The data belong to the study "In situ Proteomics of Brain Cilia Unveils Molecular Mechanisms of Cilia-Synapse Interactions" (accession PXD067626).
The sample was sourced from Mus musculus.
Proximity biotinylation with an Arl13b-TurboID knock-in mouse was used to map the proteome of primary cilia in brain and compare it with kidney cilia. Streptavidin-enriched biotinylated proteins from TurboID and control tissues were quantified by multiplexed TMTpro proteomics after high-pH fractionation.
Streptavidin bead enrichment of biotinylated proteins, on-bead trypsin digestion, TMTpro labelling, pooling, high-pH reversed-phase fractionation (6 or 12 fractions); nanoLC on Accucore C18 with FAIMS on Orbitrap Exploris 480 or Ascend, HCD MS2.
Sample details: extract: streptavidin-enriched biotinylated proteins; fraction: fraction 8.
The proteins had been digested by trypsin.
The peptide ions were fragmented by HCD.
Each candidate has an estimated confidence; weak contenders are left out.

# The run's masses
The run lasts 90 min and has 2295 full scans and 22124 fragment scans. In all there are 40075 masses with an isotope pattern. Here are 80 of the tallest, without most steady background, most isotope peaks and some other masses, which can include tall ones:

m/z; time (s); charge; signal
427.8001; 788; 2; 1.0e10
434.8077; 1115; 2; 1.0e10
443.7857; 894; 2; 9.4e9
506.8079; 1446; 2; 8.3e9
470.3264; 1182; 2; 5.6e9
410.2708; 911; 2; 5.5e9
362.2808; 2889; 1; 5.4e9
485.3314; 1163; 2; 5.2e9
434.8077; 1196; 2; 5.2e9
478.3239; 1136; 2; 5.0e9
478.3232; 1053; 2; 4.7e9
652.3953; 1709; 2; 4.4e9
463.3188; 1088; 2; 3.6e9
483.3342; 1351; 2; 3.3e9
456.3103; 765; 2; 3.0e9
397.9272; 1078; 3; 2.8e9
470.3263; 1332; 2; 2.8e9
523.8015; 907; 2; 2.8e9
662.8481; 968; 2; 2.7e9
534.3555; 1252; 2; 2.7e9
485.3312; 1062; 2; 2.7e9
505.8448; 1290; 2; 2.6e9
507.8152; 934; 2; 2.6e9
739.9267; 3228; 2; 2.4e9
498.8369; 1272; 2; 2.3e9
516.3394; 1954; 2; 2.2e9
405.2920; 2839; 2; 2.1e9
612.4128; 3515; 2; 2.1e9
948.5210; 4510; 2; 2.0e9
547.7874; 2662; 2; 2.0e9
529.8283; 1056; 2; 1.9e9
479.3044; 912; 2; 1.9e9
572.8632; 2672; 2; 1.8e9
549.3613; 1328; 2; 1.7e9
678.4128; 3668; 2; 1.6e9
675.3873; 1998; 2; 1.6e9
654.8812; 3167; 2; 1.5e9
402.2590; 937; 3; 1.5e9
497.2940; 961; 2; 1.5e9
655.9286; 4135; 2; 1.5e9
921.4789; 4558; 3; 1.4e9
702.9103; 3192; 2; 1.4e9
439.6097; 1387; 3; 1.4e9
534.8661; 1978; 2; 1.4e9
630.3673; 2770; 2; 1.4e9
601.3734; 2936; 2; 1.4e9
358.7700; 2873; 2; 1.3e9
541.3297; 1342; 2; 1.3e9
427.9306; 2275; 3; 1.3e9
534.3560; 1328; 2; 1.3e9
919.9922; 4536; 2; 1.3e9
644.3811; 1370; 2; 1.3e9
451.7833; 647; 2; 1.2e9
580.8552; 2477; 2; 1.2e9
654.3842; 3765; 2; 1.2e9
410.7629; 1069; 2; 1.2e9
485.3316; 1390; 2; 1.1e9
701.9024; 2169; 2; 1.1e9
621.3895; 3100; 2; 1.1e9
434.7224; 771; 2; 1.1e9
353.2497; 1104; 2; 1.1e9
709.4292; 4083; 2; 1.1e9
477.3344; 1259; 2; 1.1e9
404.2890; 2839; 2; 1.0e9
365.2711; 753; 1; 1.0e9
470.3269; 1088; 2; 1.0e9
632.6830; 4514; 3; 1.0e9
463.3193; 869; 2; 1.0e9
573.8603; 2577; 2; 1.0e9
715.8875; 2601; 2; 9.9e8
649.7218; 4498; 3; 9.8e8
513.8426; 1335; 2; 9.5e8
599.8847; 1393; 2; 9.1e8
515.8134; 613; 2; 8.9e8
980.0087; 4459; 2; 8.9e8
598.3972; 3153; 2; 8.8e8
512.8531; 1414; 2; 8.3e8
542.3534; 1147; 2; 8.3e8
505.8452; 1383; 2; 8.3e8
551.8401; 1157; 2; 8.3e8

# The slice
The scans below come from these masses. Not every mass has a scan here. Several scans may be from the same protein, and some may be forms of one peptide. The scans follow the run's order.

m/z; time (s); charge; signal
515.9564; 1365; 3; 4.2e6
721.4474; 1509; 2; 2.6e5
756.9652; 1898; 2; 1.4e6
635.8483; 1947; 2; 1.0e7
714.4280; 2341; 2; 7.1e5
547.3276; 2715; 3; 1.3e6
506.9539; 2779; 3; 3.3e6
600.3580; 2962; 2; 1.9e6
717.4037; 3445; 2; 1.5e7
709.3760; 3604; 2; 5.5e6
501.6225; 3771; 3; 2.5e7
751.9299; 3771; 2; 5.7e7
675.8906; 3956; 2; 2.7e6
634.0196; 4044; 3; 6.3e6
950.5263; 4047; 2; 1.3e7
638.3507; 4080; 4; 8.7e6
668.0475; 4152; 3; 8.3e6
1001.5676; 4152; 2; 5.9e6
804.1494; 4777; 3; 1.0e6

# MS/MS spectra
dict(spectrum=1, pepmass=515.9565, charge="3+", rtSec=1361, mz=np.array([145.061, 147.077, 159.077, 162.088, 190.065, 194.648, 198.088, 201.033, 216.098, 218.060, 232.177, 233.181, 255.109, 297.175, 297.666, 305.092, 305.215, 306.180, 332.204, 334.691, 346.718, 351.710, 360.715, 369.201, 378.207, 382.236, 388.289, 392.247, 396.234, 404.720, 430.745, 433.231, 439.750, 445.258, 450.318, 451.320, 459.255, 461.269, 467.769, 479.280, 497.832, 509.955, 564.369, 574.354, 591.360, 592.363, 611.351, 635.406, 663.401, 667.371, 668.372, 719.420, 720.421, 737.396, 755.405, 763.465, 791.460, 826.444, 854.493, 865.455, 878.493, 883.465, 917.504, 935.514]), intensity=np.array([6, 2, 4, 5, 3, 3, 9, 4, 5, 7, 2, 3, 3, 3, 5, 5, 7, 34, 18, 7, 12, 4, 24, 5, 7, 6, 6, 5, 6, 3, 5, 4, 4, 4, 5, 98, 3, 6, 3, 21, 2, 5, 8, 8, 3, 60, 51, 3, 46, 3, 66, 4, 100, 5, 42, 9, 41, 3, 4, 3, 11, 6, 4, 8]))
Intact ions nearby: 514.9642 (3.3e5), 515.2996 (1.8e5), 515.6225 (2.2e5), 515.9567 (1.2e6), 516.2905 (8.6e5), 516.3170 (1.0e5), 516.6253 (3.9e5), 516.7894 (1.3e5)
Proposed sequence: [TMTpro]-SSLAGASGC[Carbamidomethyl]K[TMTpro] (very strong, 99%)
Source protein: DENN domain-containing protein 4B (Dennd4b, Q3U1Y4)
Fragment assignments: internal SG at 145.061, internal AS at 159.077, internal GC[Carbamidomethyl]-CO at 190.065, internal GAS-H2O at 198.088, internal GAS at 216.098, internal GC[Carbamidomethyl] at 218.060, y2-NH3++ at 297.666, internal SGC[Carbamidomethyl] at 305.092, whole tag at 305.215, y2++ at 306.180, y3++ at 334.691, y4-H2O++ at 369.201, y4++ at 378.207, b1 at 392.247, y5-H2O++ at 404.720, y6-H2O++ at 433.231, y1 at 451.320, b2-H2O at 461.269, b2 at 479.280, precursor-H2O+++ at 509.955, a3 at 564.369, b3-H2O at 574.354, b3 at 592.363, y2 at 611.351, a4 at 635.406, b4 at 663.401, y3 at 668.372, b5 at 720.421, y4-H2O at 737.396, y4 at 755.405, a6 at 763.465, b6 at 791.460, y5 at 826.444, y6-H2O at 865.455, b7 at 878.493, y6 at 883.465, b8-H2O at 917.504, b8 at 935.514

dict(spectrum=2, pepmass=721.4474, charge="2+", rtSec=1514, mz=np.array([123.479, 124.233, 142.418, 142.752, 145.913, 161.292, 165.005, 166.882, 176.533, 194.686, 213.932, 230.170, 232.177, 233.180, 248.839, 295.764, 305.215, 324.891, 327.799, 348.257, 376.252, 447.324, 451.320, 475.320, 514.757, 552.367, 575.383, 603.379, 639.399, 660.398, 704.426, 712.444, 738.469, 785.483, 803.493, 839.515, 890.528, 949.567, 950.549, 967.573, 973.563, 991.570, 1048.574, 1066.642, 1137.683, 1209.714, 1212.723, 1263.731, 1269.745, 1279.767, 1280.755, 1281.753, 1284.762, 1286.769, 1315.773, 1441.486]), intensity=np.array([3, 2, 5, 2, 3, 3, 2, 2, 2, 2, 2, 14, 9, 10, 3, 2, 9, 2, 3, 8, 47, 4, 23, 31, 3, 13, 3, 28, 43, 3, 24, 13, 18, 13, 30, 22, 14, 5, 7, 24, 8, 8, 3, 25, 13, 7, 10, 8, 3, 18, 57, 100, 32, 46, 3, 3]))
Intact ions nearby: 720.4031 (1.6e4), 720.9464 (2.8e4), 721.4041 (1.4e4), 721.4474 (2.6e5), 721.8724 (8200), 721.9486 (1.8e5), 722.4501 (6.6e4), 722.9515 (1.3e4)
Proposed sequence: [TMTpro]-AVQTVSTK[TMTpro] (very strong, 99%)
Source protein: Bifunctional glutamate/proline--tRNA ligase (Eprs1, Q8CGC7)
Fragment assignments: whole tag at 305.215, a1 at 348.257, b1 at 376.252, a2 at 447.324, y1 at 451.320, b2 at 475.320, y2 at 552.367, a3 at 575.383, b3 at 603.379, y3 at 639.399, b4 at 704.426, precursor-H2O++ at 712.444, y4 at 738.469, b5-H2O at 785.483, b5 at 803.493, y5 at 839.515, b6 at 890.528, y6-H2O at 949.567, y6-NH3 at 950.549, y6 at 967.573, b7-H2O at 973.563, b7 at 991.570, y7 at 1066.642

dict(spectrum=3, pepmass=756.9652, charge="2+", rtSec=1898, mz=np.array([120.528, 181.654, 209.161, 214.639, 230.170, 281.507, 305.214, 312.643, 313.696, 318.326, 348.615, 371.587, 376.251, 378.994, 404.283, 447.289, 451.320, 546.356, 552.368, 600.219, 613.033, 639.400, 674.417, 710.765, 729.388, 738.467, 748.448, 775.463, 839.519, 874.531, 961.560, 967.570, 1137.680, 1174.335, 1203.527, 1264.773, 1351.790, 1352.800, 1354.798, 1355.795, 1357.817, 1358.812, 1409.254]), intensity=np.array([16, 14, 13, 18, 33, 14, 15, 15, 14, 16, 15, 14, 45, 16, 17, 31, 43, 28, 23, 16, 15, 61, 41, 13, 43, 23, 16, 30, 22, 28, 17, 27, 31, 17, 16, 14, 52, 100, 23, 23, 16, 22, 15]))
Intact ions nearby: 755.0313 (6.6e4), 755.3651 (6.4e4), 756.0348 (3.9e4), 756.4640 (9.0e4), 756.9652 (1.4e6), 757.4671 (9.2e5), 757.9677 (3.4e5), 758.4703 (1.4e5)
Compared with scan 2, this peptide measures about 71.04 Da heavier. Recurring here: scan 2's b1, y1, y2, y3, y4, y5 and y6. Shifted by that mass: that scan's b2 to 546.356 (b3 here), b3 to 674.417 (b4 here), b4 to 775.463 (b5 here), b5 to 874.531 (b6 here), b6 to 961.560 (b7 here).
Proposed sequence: [TMTpro]-AAVQTVSTK[TMTpro] (very strong, 99%)
Source protein: Bifunctional glutamate/proline--tRNA ligase (Eprs1, Q8CGC7)
Fragment assignments: whole tag at 305.214, b1 at 376.251, b2 at 447.289, y1 at 451.320, b3 at 546.356, y2 at 552.368, y3 at 639.400, b4 at 674.417, y4 at 738.467, precursor-NH3++ at 748.448, b5 at 775.463, y5 at 839.519, b6 at 874.531, b7 at 961.560, y6 at 967.570, y8 at 1137.680

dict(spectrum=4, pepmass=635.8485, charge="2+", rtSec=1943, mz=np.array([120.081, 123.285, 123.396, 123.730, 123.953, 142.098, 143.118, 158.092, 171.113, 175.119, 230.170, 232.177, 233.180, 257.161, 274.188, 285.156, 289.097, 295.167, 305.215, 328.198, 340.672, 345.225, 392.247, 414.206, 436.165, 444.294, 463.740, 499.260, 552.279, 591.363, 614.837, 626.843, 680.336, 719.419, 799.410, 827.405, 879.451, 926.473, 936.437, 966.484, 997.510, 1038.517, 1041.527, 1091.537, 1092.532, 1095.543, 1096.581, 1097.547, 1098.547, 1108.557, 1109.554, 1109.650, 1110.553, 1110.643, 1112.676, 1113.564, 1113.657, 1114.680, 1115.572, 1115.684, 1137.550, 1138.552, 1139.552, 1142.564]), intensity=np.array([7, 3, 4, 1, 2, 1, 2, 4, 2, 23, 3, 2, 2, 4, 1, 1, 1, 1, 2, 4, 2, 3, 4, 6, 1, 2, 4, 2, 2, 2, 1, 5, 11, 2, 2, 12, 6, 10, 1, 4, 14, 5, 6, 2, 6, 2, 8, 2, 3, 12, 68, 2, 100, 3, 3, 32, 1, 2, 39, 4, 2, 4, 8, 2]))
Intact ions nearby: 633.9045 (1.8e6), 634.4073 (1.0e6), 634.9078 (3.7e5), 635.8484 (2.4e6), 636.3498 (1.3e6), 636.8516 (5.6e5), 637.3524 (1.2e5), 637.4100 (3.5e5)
Proposed sequence: [TMTpro]-SC[Carbamidomethyl]QFVAVR (very strong, 99%)
Source protein: Bifunctional glutamate/proline--tRNA ligase (Eprs1, Q8CGC7)
Fragment assignments: imm. F at 120.081, y1-NH3 at 158.092, y1 at 175.119, y2-NH3 at 257.161, y2 at 274.188, whole tag at 305.215, y3-NH3 at 328.198, y3 at 345.225, b1 at 392.247, internal C[Carbamidomethyl]QF at 436.165, y4 at 444.294, b2 at 552.279, y5 at 591.363, precursor-H2O++ at 626.843, b3 at 680.336, y6 at 719.419, a4 at 799.410, b4 at 827.405, y7 at 879.451, b5 at 926.473, b6 at 997.510, b7 at 1096.581

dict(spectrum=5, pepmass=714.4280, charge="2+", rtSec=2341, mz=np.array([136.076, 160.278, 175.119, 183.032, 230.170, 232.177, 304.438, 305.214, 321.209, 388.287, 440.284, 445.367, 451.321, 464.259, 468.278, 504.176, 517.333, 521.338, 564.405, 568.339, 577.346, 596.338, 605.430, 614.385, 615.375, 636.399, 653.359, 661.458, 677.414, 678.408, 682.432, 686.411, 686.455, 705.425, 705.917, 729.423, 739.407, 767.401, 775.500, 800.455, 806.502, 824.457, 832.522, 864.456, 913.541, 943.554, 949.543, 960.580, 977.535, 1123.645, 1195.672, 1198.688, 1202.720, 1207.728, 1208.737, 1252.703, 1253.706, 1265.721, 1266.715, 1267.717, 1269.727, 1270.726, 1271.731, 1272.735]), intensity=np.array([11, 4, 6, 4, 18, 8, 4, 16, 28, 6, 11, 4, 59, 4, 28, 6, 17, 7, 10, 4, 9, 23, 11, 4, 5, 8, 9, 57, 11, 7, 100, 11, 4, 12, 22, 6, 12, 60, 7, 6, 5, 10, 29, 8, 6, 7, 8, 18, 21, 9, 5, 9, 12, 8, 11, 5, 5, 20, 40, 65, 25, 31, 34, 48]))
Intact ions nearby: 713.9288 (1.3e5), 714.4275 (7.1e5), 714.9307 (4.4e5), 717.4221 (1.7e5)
Proposed sequence: [TMTpro]-YQGNPLK[TMTpro] (very strong, 99%)
Source protein: Attractin (Atrn, Q9WU60)
Fragment assignments: imm. Y at 136.076, whole tag at 305.214, a1 at 440.284, y1 at 451.321, b1 at 468.278, y2 at 564.405, a2 at 568.339, b2 at 596.338, b3 at 653.359, y3 at 661.458, precursor-H2O++ at 705.425, precursor-NH3++ at 705.917, a4 at 739.407, b4 at 767.401, y4 at 775.500, y5 at 832.522, b5 at 864.456, y6-NH3 at 943.554, a6 at 949.543, y6 at 960.580, b6 at 977.535

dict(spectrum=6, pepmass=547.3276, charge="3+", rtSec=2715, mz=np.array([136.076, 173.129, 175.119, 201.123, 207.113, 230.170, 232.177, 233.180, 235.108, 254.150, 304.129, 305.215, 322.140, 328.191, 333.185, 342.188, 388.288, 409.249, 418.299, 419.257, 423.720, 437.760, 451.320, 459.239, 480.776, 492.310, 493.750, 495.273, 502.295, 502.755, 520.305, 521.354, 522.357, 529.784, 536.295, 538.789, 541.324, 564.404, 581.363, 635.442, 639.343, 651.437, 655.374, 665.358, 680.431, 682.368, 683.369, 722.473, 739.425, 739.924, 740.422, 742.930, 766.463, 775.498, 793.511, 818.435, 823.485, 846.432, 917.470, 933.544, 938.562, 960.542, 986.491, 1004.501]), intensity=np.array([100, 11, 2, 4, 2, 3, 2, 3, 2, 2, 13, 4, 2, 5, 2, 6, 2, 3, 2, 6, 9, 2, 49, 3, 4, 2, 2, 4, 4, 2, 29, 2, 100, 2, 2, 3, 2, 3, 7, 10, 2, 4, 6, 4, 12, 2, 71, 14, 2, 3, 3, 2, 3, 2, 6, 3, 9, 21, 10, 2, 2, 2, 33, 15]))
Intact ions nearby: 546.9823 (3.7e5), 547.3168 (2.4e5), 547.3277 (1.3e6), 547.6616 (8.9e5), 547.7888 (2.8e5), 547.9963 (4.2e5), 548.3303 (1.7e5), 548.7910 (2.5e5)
Proposed sequence: [TMTpro]-IYVHGDSLK[TMTpro] (very strong, 99%)
Source protein: Long-chain-fatty-acid--CoA ligase 6 (Acsl6, Q91WC3)
Fragment assignments: imm. Y at 136.076, whole tag at 305.215, b4++ at 409.249, b1 at 418.299, b5++ at 437.760, y1 at 451.320, y6++ at 480.776, b6++ at 495.273, b7-H2O++ at 529.784, b7++ at 538.789, precursor-H2O+++ at 541.324, y2 at 564.404, b2 at 581.363, y3 at 651.437, b3 at 680.431, y4 at 766.463, y5 at 823.485, y6 at 960.542

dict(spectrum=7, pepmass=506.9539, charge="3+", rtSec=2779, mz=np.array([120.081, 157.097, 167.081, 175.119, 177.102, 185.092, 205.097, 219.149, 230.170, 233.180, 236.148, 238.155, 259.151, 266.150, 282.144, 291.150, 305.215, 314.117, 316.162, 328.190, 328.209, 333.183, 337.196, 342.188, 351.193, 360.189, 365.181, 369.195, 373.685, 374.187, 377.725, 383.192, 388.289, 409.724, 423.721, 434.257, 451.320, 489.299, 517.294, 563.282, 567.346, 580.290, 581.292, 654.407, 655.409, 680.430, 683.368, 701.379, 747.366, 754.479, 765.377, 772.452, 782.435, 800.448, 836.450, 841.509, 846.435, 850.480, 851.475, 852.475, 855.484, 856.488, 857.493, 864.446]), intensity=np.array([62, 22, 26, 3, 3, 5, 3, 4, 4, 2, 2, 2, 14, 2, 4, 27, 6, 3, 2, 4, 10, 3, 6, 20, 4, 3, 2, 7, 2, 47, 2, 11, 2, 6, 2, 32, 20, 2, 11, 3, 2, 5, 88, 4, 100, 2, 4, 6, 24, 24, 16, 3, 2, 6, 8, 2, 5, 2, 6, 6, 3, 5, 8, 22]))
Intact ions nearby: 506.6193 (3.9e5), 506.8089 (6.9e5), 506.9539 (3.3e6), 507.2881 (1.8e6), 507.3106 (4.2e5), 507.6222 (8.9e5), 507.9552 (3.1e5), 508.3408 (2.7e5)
Proposed sequence: [TMTpro]-EM[Oxidation]PSVFGK[TMTpro] (very strong, 99%)
Source protein: EH domain-containing protein 3 (Ehd3, Q9QXY6)
Fragment assignments: imm. F at 120.081, internal PS-CO at 157.097, internal PS-H2O at 167.081, internal FG-CO at 177.102, internal PS at 185.092, internal FG at 205.097, whole tag at 305.215, y3++ at 328.209, b1 at 434.257, y1 at 451.320, b2-CH4SO at 517.294, b2-H2O at 563.282, b2 at 581.292, y3 at 655.409, b4-CH4SO at 701.379, b4-H2O at 747.366, y4 at 754.479, b4 at 765.377, b5-CH4SO at 800.448, a5 at 836.450, y5 at 841.509, b5-H2O at 846.435, b5 at 864.446

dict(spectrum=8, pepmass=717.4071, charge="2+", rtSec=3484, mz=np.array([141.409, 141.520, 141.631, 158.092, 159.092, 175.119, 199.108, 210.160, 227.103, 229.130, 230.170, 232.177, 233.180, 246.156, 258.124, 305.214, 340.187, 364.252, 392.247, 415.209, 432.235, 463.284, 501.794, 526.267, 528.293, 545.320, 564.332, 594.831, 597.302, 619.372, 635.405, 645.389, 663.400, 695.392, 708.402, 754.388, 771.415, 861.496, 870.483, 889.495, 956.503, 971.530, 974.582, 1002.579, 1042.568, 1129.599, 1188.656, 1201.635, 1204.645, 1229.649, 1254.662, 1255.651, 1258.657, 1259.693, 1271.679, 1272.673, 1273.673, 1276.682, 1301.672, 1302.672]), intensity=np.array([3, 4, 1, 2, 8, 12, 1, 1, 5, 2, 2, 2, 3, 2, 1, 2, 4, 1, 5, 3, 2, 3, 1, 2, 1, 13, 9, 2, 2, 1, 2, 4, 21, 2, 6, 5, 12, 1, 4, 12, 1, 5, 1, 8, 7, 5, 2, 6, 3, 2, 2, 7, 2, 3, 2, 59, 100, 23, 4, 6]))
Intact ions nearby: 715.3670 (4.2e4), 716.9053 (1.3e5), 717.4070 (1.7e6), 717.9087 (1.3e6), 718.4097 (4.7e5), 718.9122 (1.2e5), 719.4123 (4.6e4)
Proposed sequence: [TMTpro]-SATVPELWAR (very strong, 99%)
Source protein: DENN domain-containing protein 4B (Dennd4b, Q3U1Y4)
Fragment assignments: y1-NH3 at 158.092, imm. W at 159.092, y1 at 175.119, y2-NH3 at 229.130, y2 at 246.156, whole tag at 305.214, internal PEL at 340.187, a1 at 364.252, b1 at 392.247, y3-NH3 at 415.209, y3 at 432.235, b2 at 463.284, internal PELW at 526.267, y4-NH3 at 528.293, y4 at 545.320, b3 at 564.332, internal PELWA at 597.302, a4 at 635.405, b4-H2O at 645.389, b4 at 663.400, precursor-H2O++ at 708.402, y6-NH3 at 754.388, y6 at 771.415, a6 at 861.496, y7 at 870.483, b6 at 889.495, y8 at 971.530, a7 at 974.582, b7 at 1002.579, y9 at 1042.568, b8 at 1188.656, b9 at 1259.693

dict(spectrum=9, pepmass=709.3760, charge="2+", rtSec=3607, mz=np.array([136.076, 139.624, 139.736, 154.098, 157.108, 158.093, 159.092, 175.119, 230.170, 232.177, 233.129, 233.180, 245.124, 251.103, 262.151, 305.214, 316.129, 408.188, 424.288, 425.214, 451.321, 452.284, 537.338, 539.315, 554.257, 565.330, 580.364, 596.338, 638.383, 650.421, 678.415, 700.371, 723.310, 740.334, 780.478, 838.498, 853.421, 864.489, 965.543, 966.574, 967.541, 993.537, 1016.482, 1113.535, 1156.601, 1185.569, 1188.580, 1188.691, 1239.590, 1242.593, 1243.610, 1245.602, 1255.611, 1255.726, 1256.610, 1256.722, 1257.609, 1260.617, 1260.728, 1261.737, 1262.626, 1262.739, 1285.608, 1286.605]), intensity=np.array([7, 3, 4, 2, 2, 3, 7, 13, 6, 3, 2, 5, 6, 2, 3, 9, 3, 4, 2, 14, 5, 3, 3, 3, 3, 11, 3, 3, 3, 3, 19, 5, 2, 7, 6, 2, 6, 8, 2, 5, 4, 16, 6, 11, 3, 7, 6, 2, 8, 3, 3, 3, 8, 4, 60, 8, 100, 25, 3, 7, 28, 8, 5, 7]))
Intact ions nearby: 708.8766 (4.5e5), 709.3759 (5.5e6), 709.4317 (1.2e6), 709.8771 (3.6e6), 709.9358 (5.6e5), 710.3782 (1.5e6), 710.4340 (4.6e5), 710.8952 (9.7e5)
Proposed sequence: [TMTpro]-PYIWEYSR (very strong, 99%)
Source protein: Bifunctional glutamate/proline--tRNA ligase (Eprs1, Q8CGC7)
Fragment assignments: imm. Y at 136.076, y1-H2O at 157.108, y1-NH3 at 158.093, imm. W at 159.092, y1 at 175.119, y2-NH3 at 245.124, y2 at 262.151, whole tag at 305.214, y3-NH3 at 408.188, y3 at 425.214, a2 at 537.338, y4 at 554.257, b2 at 565.330, a3 at 650.421, b3 at 678.415, precursor-H2O++ at 700.371, y5-NH3 at 723.310, y5 at 740.334, y6 at 853.421, b4 at 864.489, a5 at 965.543, b5 at 993.537, y7 at 1016.482, b6 at 1156.601

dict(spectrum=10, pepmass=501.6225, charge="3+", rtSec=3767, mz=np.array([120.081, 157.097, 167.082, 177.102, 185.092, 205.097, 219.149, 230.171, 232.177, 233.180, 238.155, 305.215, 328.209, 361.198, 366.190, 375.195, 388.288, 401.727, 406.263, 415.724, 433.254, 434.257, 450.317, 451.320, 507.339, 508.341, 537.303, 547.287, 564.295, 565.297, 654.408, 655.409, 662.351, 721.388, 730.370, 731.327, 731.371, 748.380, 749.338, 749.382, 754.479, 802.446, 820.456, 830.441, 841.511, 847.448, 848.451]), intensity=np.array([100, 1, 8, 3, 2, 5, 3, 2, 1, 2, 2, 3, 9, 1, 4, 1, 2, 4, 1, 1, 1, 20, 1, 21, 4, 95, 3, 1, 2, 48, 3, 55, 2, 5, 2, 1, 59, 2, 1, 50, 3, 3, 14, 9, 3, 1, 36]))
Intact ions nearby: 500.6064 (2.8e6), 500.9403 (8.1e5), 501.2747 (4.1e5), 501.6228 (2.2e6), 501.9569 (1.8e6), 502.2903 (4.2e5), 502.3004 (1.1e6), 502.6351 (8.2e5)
Compared with scan 7, the neutral mass is about 15.99 Da lighter. The peaks in common include scan 7's b1, y1, y3, y3++, y4 and y5. Shifted by that mass: scan 7's b2 to 565.297, b4 to 749.382, b5 to 848.451.
Proposed sequence: [TMTpro]-EMPSVFGK[TMTpro] (very strong, 99%)
Source protein: EH domain-containing protein 3 (Ehd3, Q9QXY6)
Fragment assignments: imm. F at 120.081, internal PS-CO at 157.097, internal PS-H2O at 167.082, internal FG-CO at 177.102, internal PS at 185.092, internal FG at 205.097, whole tag at 305.215, y3++ at 328.209, a1 at 406.263, b1 at 434.257, y1 at 451.320, y2 at 508.341, a2 at 537.303, b2-H2O at 547.287, b2 at 565.297, y3 at 655.409, b3 at 662.351, a4 at 721.388, b4-H2O at 731.371, b4 at 749.382, y4 at 754.479, a5 at 820.456, b5-H2O at 830.441, y5 at 841.511, b5 at 848.451

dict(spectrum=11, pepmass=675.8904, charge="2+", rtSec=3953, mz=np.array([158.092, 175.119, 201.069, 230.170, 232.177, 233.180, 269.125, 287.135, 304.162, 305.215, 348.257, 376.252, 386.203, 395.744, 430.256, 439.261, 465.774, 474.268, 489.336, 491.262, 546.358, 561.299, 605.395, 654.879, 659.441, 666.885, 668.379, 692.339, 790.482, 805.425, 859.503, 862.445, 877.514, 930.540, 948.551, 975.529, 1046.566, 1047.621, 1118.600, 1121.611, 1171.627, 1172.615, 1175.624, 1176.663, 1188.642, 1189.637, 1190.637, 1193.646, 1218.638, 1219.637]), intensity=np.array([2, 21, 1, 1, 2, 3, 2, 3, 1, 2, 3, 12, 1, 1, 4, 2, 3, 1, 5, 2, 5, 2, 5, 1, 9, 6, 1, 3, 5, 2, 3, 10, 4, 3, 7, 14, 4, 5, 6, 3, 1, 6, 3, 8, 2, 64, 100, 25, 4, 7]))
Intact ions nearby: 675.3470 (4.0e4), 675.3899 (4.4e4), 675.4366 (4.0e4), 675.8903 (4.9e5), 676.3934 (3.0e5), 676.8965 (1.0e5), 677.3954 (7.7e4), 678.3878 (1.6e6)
Proposed sequence: [TMTpro]-ALGLMSAVER (very strong, 99%)
Source protein: DENN domain-containing protein 4B (Dennd4b, Q3U1Y4)
Fragment assignments: y1-NH3 at 158.092, y1 at 175.119, y2-NH3 at 287.135, y2 at 304.162, whole tag at 305.215, a1 at 348.257, b1 at 376.252, y3-NH3 at 386.203, y4 at 474.268, b2 at 489.336, b3 at 546.358, y5 at 561.299, b4 at 659.441, precursor-H2O++ at 666.885, y6 at 692.339, b5 at 790.482, y7 at 805.425, b6-H2O at 859.503, y8 at 862.445, b6 at 877.514, b7-H2O at 930.540, b7 at 948.551, y9 at 975.529, b8 at 1047.621, b9 at 1176.663

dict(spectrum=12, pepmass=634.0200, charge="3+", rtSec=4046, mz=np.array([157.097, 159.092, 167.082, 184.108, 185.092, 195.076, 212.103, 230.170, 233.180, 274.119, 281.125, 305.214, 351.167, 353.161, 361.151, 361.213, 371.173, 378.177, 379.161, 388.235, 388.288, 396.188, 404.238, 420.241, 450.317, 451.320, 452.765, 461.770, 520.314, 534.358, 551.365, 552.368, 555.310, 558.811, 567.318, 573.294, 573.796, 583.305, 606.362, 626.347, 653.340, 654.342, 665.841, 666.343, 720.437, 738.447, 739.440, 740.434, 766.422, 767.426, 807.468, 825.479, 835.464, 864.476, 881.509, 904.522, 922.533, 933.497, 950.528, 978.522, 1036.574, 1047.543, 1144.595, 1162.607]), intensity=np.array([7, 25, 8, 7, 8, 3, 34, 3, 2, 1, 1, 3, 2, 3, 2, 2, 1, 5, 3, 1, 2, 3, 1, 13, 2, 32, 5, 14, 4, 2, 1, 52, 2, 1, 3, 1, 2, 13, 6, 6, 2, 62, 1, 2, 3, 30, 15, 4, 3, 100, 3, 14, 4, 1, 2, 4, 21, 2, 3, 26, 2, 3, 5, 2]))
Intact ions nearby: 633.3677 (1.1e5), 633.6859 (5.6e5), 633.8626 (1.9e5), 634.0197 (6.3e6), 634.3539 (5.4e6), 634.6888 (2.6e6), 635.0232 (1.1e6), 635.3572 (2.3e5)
Proposed sequence: [TMTpro]-DYALPNPSWTK[TMTpro] (very strong, 99%)
Source protein: Acyl-coenzyme A thioesterase THEM4 (Them4, Q3UUI3)
Fragment assignments: internal PS-CO at 157.097, imm. W at 159.092, internal PS-H2O at 167.082, internal PN-CO at 184.108, internal PS at 185.092, internal PN at 212.103, internal SW at 274.119, whole tag at 305.214, internal PSW-H2O at 353.161, y3-NH3++ at 361.213, internal PSW at 371.173, internal PNPS at 396.188, y4-H2O++ at 404.238, b1 at 420.241, y1 at 451.320, y5-H2O++ at 452.765, y5++ at 461.770, y2-H2O at 534.358, y2 at 552.368, a2 at 555.310, y7++ at 567.318, b2 at 583.305, a3 at 626.347, b3 at 654.342, y3-H2O at 720.437, y3 at 738.447, b4 at 767.426, y4-H2O at 807.468, y4 at 825.479, b5 at 864.476, y5-H2O at 904.522, y5 at 922.533, precursor++ at 950.528, b6 at 978.522, y6 at 1036.574, b8-H2O at 1144.595, b8 at 1162.607

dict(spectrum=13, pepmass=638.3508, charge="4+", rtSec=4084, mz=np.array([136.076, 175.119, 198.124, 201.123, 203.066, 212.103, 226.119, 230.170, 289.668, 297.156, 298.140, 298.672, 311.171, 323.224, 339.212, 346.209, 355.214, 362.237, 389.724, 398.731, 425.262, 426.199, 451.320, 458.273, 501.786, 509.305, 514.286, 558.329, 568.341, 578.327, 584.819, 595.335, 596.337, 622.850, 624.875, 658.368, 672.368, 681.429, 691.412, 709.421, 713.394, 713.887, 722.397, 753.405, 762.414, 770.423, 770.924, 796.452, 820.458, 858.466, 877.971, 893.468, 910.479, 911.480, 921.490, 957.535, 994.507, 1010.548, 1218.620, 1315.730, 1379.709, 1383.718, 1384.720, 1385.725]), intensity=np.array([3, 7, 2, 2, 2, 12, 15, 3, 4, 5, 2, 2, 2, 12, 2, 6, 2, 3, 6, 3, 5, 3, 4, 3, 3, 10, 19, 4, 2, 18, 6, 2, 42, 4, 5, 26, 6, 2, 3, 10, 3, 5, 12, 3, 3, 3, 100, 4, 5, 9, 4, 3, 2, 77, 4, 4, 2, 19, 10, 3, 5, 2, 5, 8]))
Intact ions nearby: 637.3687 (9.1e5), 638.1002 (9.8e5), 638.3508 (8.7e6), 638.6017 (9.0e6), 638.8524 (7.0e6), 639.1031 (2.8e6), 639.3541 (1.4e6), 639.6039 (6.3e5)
Proposed sequence: none found

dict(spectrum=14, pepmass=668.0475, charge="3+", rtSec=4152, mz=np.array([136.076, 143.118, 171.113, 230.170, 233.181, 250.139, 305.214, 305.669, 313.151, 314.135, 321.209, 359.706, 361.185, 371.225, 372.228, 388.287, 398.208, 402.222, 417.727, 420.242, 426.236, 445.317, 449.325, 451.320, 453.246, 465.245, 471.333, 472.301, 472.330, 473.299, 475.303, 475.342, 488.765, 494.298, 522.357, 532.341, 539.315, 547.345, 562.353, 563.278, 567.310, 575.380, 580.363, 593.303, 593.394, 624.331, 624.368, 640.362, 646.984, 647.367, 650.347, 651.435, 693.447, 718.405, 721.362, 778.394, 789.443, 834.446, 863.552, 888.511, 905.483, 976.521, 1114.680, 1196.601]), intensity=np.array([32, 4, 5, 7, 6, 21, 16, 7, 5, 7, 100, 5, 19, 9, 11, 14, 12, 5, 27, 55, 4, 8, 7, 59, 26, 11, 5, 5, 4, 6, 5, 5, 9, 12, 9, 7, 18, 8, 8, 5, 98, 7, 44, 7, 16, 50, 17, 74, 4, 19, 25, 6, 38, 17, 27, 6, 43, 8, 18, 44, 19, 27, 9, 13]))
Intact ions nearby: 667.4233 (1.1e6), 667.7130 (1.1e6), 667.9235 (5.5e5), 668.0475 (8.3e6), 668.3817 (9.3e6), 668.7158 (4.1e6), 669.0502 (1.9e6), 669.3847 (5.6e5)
Proposed sequence: [TMTpro]-C[Carbamidomethyl]QQLAAYGILEK[TMTpro] (very strong, 99%)
Source protein: COP9 signalosome complex subunit 4 (Cops4, O88544)
Fragment assignments: imm. Y at 136.076, whole tag at 305.214, y1 at 451.320, b1 at 465.245, y2-H2O at 562.353, y2 at 580.363, b2 at 593.303, y3 at 693.447, b3 at 721.362, b4 at 834.446, y5 at 863.552, b5 at 905.483, b6 at 976.521, b8 at 1196.601

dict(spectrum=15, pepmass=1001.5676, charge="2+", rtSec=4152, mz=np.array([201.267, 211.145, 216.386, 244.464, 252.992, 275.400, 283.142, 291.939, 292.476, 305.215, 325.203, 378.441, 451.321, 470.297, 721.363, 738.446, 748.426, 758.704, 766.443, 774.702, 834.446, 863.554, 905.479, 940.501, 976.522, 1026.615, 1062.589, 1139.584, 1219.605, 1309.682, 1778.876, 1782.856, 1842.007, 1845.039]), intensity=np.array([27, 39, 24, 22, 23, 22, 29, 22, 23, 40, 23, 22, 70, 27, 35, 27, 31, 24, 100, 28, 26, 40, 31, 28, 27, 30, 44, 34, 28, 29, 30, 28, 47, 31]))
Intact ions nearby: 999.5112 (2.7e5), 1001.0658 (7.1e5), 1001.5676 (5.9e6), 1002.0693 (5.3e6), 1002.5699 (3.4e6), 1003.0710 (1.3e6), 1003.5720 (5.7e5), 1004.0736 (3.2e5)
The same neutral mass as scan 14, at another charge and at about the same time. The peaks in common include scan 14's b3, b4, b5, b6, y1 and y5.
Proposed sequence: [TMTpro]-C[Carbamidomethyl]QQLAAYGILEK[TMTpro] (very strong, 99%)
Source protein: COP9 signalosome complex subunit 4 (Cops4, O88544)
Fragment assignments: whole tag at 305.215, y1 at 451.321, b3 at 721.363, b4 at 834.446, y5 at 863.554, b5 at 905.479, b6 at 976.522, y6 at 1026.615, b7 at 1139.584, b9 at 1309.682

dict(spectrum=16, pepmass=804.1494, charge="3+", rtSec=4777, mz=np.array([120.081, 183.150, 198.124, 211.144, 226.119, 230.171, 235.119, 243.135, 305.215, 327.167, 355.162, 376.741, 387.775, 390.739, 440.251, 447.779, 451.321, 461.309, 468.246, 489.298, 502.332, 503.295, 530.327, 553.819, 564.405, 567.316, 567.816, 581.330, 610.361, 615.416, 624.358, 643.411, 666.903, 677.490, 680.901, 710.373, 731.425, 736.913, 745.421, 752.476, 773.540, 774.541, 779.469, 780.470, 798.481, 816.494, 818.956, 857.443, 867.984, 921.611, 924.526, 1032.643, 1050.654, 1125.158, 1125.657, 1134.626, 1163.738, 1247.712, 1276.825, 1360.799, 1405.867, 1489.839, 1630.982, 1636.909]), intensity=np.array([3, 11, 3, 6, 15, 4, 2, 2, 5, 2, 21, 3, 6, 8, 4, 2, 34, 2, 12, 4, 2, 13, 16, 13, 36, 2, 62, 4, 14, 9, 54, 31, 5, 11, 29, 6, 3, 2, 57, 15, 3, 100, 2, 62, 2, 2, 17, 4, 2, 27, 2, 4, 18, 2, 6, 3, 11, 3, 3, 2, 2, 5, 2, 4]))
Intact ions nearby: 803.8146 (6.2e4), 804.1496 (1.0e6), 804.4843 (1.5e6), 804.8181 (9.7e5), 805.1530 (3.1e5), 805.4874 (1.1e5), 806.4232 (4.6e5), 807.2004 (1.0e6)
Proposed sequence: [TMTpro]-PQIHPQEIIEFPILK[TMTpro] (very strong, 99%)
Source protein: ERI1 exoribonuclease 3 (Eri3, Q8C460)
Fragment assignments: imm. F at 120.081, internal PI-CO at 183.150, internal PQ-CO at 198.124, internal PI at 211.144, internal PQ at 226.119, internal HP at 235.119, internal EI at 243.135, whole tag at 305.215, internal PQE at 355.162, y4++ at 387.775, b4++ at 390.739, y1 at 451.321, y5++ at 461.309, internal PQEI at 468.246, a2 at 502.332, b6++ at 503.295, b2 at 530.327, y2 at 564.405, b7++ at 567.816, internal PQEII at 581.330, a3 at 615.416, b8++ at 624.358, b3 at 643.411, y3 at 677.490, b9++ at 680.901, internal PQEIIE at 710.373, b10-NH3++ at 736.913, b10++ at 745.421, a4 at 752.476, y4 at 774.541, b4 at 780.470, precursor-NH3+++ at 798.481, b11++ at 818.956, y5 at 921.611, y6-H2O at 1032.643, y6 at 1050.654, b7 at 1134.626, y7 at 1163.738, b8 at 1247.712, y8 at 1276.825, b9 at 1360.799, y9 at 1405.867, b10 at 1489.839, y11 at 1630.982, b11 at 1636.909

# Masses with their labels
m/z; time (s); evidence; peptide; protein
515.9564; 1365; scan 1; [TMTpro]-SSLAGASGC[Carbamidomethyl]K[TMTpro]; Dennd4b
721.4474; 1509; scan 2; [TMTpro]-AVQTVSTK[TMTpro]; Eprs1
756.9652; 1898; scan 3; [TMTpro]-AAVQTVSTK[TMTpro]; Eprs1
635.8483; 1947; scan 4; [TMTpro]-SC[Carbamidomethyl]QFVAVR; Eprs1
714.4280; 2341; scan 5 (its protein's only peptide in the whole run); [TMTpro]-YQGNPLK[TMTpro]; Atrn (rests on one peptide)
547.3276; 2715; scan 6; [TMTpro]-IYVHGDSLK[TMTpro]; Acsl6
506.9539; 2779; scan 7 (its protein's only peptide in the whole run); [TMTpro]-EM[Oxidation]PSVFGK[TMTpro]; Ehd3 (rests on one peptide)
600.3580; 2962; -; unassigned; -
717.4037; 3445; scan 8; [TMTpro]-SATVPELWAR; Dennd4b
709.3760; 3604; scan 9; [TMTpro]-PYIWEYSR; Eprs1
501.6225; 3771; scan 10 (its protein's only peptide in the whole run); [TMTpro]-EMPSVFGK[TMTpro]; Ehd3 (rests on one peptide)
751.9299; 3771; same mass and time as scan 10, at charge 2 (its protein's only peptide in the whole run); [TMTpro]-EMPSVFGK[TMTpro]; Ehd3 (rests on one peptide)
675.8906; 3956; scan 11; [TMTpro]-ALGLMSAVER; Dennd4b
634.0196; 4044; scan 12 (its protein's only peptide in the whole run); [TMTpro]-DYALPNPSWTK[TMTpro]; Them4 (rests on one peptide)
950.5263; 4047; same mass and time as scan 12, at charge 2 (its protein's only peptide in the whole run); [TMTpro]-DYALPNPSWTK[TMTpro]; Them4 (rests on one peptide)
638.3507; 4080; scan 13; unassigned; -
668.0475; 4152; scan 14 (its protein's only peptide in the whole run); [TMTpro]-C[Carbamidomethyl]QQLAAYGILEK[TMTpro]; Cops4 (rests on one peptide)
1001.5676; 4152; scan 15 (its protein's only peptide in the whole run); [TMTpro]-C[Carbamidomethyl]QQLAAYGILEK[TMTpro]; Cops4 (rests on one peptide)
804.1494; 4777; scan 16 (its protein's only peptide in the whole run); [TMTpro]-PQIHPQEIIEFPILK[TMTpro]; Eri3 (rests on one peptide)

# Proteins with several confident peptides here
- Scans 1, 8 and 11: 3 peptides of DENN domain-containing protein 4B (Dennd4b, Q3U1Y4). These scans cover residues 294-303, 756-765 and 1212-1221 of its 1499 residues.
- Scans 2, 3, 4 and 9: 4 peptides of Bifunctional glutamate/proline--tRNA ligase (Eprs1, Q8CGC7). These scans cover residues 418-425, 807-815 and 1376-1383 of its 1512 residues.